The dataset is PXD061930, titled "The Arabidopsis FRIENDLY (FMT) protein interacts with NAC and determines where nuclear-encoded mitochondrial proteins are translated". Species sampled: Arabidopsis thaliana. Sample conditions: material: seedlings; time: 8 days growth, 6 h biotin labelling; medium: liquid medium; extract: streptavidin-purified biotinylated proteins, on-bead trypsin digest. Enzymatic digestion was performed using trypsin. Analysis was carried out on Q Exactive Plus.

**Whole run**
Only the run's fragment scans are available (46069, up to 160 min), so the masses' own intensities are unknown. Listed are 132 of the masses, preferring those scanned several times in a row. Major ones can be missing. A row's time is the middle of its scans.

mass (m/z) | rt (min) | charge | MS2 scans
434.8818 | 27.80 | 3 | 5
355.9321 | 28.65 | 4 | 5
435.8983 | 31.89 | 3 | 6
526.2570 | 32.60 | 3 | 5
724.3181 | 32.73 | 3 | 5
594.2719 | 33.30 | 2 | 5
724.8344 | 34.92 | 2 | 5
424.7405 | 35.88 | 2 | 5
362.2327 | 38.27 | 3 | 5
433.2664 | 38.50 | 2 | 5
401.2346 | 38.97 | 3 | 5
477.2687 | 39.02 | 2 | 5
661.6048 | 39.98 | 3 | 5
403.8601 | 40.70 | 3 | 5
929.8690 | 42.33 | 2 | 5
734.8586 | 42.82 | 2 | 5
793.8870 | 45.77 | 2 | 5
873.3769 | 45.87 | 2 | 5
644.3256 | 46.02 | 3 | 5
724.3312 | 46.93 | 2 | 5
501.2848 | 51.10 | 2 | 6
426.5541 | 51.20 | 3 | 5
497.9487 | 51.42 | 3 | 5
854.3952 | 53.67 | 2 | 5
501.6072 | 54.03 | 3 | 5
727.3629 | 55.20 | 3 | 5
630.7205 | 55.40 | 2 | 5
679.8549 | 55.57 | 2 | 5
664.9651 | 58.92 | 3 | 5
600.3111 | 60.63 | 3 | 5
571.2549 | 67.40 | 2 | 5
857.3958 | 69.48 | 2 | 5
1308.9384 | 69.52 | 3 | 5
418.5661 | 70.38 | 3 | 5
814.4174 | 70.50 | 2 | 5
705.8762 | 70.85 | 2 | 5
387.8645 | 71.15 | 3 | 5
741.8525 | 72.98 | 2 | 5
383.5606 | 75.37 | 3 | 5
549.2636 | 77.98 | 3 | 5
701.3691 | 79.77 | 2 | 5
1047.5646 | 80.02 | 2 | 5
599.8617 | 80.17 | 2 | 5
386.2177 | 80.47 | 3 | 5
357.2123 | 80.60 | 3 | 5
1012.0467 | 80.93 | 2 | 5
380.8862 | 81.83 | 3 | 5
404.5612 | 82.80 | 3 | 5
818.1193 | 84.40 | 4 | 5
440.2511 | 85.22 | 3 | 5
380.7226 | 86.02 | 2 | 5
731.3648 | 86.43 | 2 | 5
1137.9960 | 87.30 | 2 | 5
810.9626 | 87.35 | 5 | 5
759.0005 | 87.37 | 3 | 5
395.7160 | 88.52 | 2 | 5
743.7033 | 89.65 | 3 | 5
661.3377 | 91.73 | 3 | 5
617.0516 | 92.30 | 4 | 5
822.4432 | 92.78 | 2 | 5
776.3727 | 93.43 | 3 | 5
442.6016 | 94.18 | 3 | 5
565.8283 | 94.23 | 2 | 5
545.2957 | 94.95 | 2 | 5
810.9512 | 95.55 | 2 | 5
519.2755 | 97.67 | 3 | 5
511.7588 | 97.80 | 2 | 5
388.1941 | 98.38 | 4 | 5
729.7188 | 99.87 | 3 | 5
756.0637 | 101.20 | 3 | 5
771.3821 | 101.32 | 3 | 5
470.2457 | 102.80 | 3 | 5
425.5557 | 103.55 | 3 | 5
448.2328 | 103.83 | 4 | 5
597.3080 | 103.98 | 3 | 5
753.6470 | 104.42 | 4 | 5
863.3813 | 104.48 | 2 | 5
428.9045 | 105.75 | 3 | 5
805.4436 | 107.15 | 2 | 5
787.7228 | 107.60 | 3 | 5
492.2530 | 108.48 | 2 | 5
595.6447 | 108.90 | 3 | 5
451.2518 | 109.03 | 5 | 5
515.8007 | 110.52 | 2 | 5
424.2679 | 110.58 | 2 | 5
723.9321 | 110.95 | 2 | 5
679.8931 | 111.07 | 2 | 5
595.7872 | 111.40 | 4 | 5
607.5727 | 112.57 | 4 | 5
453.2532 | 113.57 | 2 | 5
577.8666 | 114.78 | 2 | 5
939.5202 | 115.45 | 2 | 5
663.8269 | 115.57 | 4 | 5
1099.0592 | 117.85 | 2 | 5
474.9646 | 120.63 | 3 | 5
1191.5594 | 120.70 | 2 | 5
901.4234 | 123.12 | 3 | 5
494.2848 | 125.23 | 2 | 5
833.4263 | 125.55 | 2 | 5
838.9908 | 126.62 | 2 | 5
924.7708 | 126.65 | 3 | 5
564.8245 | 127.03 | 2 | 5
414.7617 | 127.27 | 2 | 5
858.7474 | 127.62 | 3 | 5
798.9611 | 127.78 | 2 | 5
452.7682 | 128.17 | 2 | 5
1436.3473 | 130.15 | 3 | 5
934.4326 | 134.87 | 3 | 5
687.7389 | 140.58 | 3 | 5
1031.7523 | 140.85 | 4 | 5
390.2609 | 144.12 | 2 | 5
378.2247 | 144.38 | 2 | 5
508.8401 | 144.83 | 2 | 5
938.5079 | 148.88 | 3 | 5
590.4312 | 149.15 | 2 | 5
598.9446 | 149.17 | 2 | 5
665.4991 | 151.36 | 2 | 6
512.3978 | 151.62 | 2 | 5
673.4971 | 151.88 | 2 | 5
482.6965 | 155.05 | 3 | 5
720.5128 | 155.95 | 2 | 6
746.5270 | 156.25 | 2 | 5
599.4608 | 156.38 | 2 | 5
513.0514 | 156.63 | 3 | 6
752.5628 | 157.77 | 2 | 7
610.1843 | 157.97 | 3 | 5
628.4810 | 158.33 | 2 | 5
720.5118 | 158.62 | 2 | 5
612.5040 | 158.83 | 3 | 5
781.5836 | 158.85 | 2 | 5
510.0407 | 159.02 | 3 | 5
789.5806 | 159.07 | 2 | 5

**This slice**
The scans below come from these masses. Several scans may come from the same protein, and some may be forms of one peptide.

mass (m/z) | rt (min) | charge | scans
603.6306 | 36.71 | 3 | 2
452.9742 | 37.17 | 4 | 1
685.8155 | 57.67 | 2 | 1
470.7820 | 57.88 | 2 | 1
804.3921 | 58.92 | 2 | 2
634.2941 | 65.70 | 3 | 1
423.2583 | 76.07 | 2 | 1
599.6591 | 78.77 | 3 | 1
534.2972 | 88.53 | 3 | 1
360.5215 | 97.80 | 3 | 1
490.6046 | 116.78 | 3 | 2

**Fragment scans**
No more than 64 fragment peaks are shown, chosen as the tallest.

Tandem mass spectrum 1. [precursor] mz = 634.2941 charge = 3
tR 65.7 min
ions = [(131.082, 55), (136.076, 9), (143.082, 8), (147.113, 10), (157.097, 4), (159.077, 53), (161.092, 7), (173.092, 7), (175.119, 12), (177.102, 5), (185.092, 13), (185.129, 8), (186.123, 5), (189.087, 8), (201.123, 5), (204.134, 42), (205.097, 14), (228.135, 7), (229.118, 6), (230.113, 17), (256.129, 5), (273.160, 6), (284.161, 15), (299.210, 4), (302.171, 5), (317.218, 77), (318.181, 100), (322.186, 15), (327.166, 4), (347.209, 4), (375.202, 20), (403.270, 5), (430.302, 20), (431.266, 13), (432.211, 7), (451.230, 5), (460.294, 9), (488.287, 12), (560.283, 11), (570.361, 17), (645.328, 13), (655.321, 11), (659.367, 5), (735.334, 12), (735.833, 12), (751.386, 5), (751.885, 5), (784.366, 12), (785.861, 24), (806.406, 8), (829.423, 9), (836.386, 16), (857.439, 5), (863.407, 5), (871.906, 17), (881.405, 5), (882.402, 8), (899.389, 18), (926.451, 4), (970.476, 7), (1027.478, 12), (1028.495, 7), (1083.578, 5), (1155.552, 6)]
Ions assigned:
mz,ion
131.082,a2+
159.077,b2+
175.119,y1+
230.113,b3+
322.186,y2+
432.211,b5+
451.230,y3+
655.321,y5+
735.334,y12++
735.833,y12++ 13C
784.366,y6+
785.861,y13++
836.386,y14++
871.906,y15++
899.389,y7+
1027.478,y8+
1155.552,y9+
Candidate sequences:
#1 SAATTGEQQKDEGFEFR | 99%
From: Mechanosensitive ion channel protein 6 (MSL6, Q9SYM1)

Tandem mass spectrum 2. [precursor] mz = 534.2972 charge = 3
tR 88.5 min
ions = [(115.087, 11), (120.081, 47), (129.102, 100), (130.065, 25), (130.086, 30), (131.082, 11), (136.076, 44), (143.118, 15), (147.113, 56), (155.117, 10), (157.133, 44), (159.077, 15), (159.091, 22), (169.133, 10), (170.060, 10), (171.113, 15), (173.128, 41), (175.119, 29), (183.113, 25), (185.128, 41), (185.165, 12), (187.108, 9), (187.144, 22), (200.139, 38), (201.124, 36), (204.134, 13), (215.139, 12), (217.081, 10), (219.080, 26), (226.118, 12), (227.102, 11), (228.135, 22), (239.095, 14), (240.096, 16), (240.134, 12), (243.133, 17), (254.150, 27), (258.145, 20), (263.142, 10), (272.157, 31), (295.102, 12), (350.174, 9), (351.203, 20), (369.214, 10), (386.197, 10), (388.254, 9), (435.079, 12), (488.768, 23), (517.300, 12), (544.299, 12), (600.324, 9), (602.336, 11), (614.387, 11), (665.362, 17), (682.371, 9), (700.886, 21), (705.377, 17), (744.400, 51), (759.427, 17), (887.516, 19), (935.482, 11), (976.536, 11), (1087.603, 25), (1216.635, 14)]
Ions assigned:
mz,ion
129.102,y1-H2O+
130.086,y1-NH3+
147.113,y1+
173.128,a2+
183.113,b2-H2O+
201.124,b2+
254.150,b3-H2O+
258.145,y2-NH3+
272.157,b3+
388.254,y3+
517.300,y4+
544.299,y9++
665.362,y11++
700.886,y12++
744.400,y13++
759.427,y6+
887.516,y7+
1087.603,y9+
1216.635,y10+
Candidate sequences:
#1 ISALEAEKLEELQK | 99%
From: Myosin heavy chain, embryonic smooth protein (PICL, F4I8Q1)

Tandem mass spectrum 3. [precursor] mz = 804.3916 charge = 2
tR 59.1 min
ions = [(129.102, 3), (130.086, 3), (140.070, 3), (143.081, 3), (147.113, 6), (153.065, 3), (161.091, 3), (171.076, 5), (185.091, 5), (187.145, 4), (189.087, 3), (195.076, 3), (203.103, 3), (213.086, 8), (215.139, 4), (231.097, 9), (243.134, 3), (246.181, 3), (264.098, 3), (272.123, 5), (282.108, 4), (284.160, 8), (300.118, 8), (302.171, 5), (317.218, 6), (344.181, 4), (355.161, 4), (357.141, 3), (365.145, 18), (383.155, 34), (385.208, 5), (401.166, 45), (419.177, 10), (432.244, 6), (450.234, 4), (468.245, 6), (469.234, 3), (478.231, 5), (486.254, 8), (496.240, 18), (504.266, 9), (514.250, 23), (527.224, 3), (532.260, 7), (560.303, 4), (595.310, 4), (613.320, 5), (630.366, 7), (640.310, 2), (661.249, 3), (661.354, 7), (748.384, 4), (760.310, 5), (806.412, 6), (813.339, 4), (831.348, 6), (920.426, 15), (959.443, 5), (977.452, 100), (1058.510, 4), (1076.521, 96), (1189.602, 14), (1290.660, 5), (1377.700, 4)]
Ions assigned:
mz,ion
129.102,y1-H2O+
130.086,y1-NH3+
147.113,y1+
161.091,int(TS-CO)
171.076,int(TS-H2O)
187.145,int(TI-CO)
189.087,int(TS)
203.103,a2+
213.086,b2-H2O+
215.139,int(TI)
231.097,b2+
246.181,y2+
272.123,int(VGD)
284.160,int(STI-H2O)
300.118,b3-H2O+
302.171,int(STI)
317.218,y3+
385.208,int(IVGD)
401.166,b4-H2O+
419.177,b4+
432.244,y4+
504.266,a5+
514.250,b5-H2O+
532.260,b5+
560.303,y5+
595.310,y12++
613.320,b6-H2O+
661.354,y6+
748.384,y7+
920.426,y9+
959.443,y10-H2O+
977.452,y10+
1058.510,y11-H2O+
1076.521,y11+
1189.602,y12+
1290.660,y13+
1377.700,y14+
Candidate sequences:
#1 ETSTIVGDGSTQDAVK | 99%
From: Chaperonin 60 subunit beta 1, chloroplastic (CPN60B1, P21240)

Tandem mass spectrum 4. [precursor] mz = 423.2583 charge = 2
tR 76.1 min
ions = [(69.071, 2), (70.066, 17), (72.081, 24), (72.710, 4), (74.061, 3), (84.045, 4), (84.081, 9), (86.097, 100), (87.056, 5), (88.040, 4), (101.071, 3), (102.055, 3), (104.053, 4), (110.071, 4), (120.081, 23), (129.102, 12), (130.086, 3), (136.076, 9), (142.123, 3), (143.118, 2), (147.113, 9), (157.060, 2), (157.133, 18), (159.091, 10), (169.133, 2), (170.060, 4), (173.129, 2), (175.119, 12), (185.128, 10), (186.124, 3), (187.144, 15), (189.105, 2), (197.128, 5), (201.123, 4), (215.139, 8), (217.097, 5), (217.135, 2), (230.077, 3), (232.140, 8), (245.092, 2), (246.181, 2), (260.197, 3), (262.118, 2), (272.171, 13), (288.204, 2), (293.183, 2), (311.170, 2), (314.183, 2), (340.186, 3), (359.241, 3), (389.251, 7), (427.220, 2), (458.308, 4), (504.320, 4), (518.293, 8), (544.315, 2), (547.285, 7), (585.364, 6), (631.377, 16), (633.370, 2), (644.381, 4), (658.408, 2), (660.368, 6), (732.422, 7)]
Ions assigned:
mz,ion
74.061,immonium T
84.045,immonium E-H2O
86.097,immonium L/I
102.055,immonium E
175.119,y1+
187.144,a2+
197.128,b2-H2O+
215.139,b2+
288.204,y2+
389.251,y3+
518.293,y4+
631.377,y5+
732.422,y6+
Candidate sequences:
#1 LTLETLR | 99%
From: Asparagine--tRNA ligase, cytoplasmic 1 (SYNC1, Q9SW96)

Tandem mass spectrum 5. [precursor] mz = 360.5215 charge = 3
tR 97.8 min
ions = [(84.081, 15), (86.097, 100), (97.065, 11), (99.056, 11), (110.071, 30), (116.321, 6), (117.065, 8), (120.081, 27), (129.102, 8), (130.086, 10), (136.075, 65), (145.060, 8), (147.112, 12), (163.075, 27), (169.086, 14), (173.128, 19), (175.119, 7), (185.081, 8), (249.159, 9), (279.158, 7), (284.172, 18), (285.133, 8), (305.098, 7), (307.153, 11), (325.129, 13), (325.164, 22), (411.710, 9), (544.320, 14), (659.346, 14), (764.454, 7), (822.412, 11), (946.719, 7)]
Ions assigned:
mz,ion
84.081,immonium K-NH3
86.097,immonium L/I
110.071,immonium H
117.065,a2+
120.081,immonium F
129.102,y1-H2O+
130.086,y1-NH3+
136.075,immonium Y
145.060,b2+
147.112,y1+
284.172,y2+
411.710,y6++
544.320,y4+
659.346,y5+
822.412,y6+
Candidate sequences:
#1 GSIYDFLHK | 99%
From: Serine/threonine-protein kinase STY8 (STY8, O22558) (or a close relative)

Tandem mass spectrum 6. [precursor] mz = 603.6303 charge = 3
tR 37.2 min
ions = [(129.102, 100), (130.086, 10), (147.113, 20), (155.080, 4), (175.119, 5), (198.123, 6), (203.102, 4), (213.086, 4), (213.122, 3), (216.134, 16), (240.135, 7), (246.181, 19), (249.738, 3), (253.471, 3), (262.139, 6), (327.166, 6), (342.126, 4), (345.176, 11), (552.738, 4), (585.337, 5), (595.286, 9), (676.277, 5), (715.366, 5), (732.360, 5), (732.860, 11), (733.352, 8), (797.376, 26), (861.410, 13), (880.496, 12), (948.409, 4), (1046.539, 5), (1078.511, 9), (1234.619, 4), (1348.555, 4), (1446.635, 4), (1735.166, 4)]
Ions assigned:
mz,ion
129.102,y1-H2O+
130.086,y1-NH3+
147.113,y1+
198.123,b2-H2O+
216.134,b2+
246.181,y2+
327.166,b3-H2O+
345.176,b3+
732.860,y13++
797.376,y14++
1046.539,y9+
1234.619,y11+
Candidate sequences:
#1 SKETESTGKEEEVEVK | 90%
From: Myosin heavy chain, embryonic smooth protein (PICL, F4I8Q1)

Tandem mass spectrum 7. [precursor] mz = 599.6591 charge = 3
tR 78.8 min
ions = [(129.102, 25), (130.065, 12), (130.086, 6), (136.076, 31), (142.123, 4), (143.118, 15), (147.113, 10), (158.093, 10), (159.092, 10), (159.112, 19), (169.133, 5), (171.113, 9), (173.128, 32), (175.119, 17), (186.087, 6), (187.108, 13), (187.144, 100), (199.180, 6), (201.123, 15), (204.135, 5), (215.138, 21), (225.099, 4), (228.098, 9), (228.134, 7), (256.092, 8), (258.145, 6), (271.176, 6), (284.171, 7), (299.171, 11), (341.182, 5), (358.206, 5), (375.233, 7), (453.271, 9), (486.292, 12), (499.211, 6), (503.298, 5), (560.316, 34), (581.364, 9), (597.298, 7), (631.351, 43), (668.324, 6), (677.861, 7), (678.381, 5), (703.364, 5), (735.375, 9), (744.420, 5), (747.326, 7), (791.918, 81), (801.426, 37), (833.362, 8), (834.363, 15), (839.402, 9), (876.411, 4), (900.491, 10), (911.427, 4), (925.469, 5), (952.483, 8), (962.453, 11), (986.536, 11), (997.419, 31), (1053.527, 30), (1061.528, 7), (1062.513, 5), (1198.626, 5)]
Ions assigned:
mz,ion
143.118,int(GL-CO)
158.093,y1-NH3+
171.113,int(GL)
173.128,int(TV-CO)
175.119,y1+
186.087,int(GQ)
187.144,a2+
201.123,int(TV)
215.138,b2+
299.171,int(GAGL)
358.206,y3-NH3+
375.233,y3+
503.298,y4+
560.316,y5+
631.351,y6+
677.861,y14++
678.381,b6-H2O+
703.364,b15-NH3++
735.375,y15++
791.918,y16++
925.469,b9+
986.536,y11+
1053.527,b11+
1198.626,y13+
Candidate sequences:
#1 TILDRPDGGAGLAGQTVR | 99%
From: Asparagine--tRNA ligase, cytoplasmic 1 (SYNC1, Q9SW96)

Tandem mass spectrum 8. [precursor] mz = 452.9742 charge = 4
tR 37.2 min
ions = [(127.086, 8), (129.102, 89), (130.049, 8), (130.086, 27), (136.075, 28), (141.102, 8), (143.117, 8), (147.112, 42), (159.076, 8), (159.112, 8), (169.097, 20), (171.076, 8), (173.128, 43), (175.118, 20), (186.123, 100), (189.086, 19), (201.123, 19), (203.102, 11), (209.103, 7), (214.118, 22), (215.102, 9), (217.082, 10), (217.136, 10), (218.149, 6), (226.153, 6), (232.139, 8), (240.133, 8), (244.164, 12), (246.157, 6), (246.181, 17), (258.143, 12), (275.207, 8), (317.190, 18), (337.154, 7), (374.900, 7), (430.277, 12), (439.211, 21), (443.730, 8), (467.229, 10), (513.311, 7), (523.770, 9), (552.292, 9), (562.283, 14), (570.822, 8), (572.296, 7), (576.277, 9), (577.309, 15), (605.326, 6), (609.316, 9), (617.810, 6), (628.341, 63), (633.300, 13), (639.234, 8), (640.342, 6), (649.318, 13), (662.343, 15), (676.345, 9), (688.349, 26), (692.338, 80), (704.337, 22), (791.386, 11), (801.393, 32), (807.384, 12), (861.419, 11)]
Ions assigned:
mz,ion
129.102,y1-H2O+
130.086,y1-NH3+
147.112,y1+
215.102,b4-NH3++
246.181,y2+
523.770,y9++
617.810,y11++
861.419,y7+
Candidate sequences:
#1 SKETESTGKEEEVEVK | 90%
From: Myosin heavy chain, embryonic smooth protein (PICL, F4I8Q1)
Probable co-eluting peptide: NVDM(ox)IAAR (2+), giving y1+ 175.118, b2+ 214.118, y2+ 246.157, y3+ 317.190, y4+ 430.277, y5+ 577.309, y6+ 692.338

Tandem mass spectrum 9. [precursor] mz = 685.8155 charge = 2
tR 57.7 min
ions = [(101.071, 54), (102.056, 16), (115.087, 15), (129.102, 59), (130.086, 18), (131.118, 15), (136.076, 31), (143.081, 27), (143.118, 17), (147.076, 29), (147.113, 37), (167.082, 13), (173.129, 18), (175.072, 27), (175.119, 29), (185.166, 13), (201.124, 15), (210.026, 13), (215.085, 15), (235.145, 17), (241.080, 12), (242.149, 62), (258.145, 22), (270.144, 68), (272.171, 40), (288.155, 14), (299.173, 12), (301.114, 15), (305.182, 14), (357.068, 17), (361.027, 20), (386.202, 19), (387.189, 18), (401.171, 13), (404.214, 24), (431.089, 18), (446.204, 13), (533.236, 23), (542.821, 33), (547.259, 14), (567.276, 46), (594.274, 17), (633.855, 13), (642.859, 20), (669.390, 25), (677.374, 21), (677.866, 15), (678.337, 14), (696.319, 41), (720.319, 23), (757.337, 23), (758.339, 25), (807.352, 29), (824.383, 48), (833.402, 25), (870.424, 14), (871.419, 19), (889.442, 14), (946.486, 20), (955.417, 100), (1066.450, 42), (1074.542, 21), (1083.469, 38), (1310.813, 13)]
Ions assigned:
mz,ion
101.071,immonium Q
102.056,immonium E
129.102,y1-H2O+
130.086,y1-NH3+
136.076,immonium Y
147.076,a2+
147.113,y1+
173.129,int(SI-CO)
175.072,b2+
201.124,int(SI)
242.149,int(IQ)
258.145,y2-H2O+
270.144,b3-H2O+
288.155,b3+
386.202,y3-H2O+
387.189,y3-NH3+
404.214,y3+
533.236,y8-H2O++
547.259,b5+
567.276,y4+
696.319,y5+
807.352,y6-NH3+
824.383,y6+
955.417,y7+
1066.450,y8-NH3+
1083.469,y8+
Candidate sequences:
#1 SSIQMQEYQEK | 99%
From: Myosin heavy chain, embryonic smooth protein (PICL, F4I8Q1)

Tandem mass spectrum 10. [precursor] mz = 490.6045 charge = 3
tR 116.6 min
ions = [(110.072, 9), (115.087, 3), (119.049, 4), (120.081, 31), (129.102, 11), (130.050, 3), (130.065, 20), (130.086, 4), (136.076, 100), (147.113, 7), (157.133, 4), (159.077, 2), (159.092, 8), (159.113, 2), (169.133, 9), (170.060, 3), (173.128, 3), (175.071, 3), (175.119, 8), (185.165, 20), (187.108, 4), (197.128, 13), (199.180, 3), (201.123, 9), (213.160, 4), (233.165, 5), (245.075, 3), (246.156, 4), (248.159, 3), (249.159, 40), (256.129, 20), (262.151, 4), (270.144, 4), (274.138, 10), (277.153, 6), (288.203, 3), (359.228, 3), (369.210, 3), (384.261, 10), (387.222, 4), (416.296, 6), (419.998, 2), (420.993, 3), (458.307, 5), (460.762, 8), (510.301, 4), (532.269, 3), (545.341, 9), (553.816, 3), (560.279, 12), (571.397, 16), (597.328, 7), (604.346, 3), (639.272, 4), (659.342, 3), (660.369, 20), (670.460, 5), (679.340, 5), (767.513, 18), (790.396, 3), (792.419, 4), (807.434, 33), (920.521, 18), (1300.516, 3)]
Ions assigned:
mz,ion
120.081,immonium F
129.102,y1-H2O+
130.086,y1-NH3+
136.076,immonium Y
147.113,y1+
159.113,int(SV-CO)
173.128,int(LS-CO)
175.071,int(SS)
185.165,int(VL-CO)
187.108,int(SV)
201.123,int(LS)
213.160,int(VL)
245.075,int(DE)
249.159,a2+
256.129,int(SSV-H2O)
274.138,int(SSV)
277.153,b2+
387.222,int(LSSV)
416.296,y3+
460.762,y7++
510.301,y8++
532.269,b5-H2O+
545.341,y4+
553.816,y9++
597.328,y10++
660.369,y5+
790.396,y6-NH3+
792.419,b7-H2O+
807.434,y6+
920.521,y7+
Candidate sequences:
#1 YLSSVLFDELRK | 99%
From: Bifunctional L-3-cyanoalanine synthase/cysteine synthase C1, mitochondrial (CYSC1, Q9S757)

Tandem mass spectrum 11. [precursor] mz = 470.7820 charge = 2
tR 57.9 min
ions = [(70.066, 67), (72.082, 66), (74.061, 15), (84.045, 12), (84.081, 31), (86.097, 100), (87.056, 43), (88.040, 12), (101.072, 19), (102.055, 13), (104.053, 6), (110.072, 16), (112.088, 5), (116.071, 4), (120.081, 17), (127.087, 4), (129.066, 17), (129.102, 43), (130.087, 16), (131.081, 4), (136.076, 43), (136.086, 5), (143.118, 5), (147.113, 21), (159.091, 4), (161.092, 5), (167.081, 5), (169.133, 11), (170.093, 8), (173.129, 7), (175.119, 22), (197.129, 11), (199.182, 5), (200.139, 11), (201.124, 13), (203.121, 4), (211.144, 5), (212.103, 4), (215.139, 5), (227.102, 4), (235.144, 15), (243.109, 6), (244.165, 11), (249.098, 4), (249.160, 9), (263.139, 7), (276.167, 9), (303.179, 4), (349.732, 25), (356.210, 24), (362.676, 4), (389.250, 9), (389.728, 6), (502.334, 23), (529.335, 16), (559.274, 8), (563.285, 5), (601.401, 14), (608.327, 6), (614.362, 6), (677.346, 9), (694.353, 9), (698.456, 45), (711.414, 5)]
Ions assigned:
mz,ion
70.066,immonium P
72.082,immonium V
74.061,immonium T
86.097,immonium L/I
87.056,immonium N
101.072,a2+
112.088,immonium R-NH3
129.066,b2+
169.133,int(PV-CO)
175.119,y1+
197.129,int(PV)
212.103,int(NP)
215.139,int(IT)
243.109,b3+
276.167,y2+
349.732,y6++
389.250,y3+
502.334,y4+
601.401,y5+
698.456,y6+
Candidate sequences:
#1 GANPVLITR | 99%
From: Chaperonin 60 subunit beta 1, chloroplastic (CPN60B1, P21240) (or a close relative)

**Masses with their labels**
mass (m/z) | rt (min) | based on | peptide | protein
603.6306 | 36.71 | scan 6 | SKETESTGKEEEVEVK | PICL
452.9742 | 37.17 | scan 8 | SKETESTGKEEEVEVK | PICL
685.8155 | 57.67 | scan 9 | SSIQMQEYQEK | PICL
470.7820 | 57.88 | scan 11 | GANPVLITR | CPN60B1 (or a close relative)
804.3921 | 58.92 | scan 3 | ETSTIVGDGSTQDAVK | CPN60B1
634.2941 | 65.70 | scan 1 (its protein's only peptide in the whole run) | SAATTGEQQKDEGFEFR | MSL6 (rests on one peptide)
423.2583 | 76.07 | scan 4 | LTLETLR | SYNC1
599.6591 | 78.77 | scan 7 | TILDRPDGGAGLAGQTVR | SYNC1
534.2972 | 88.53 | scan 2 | ISALEAEKLEELQK | PICL
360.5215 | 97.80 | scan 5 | GSIYDFLHK | STY8 (or a close relative)
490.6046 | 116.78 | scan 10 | YLSSVLFDELRK | CYSC1

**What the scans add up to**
- Scans 2, 6, 8 and 9: 3 peptides of Myosin heavy chain, embryonic smooth protein (PICL, F4I8Q1). These scans cover residues 108-121, 186-196 and 712-727 of its 790 residues.
- Scans 3 and 11: 2 peptides of Chaperonin 60 subunit beta 1, chloroplastic (CPN60B1, P21240). These scans cover residues 165-173 and 382-397 of its 600 residues. 1 of the peptides could also come from a close relative.
- Scans 4 and 7: 2 peptides of Asparagine--tRNA ligase, cytoplasmic 1 (SYNC1, Q9SW96). These scans cover residues 37-54 and 149-155 of its 572 residues.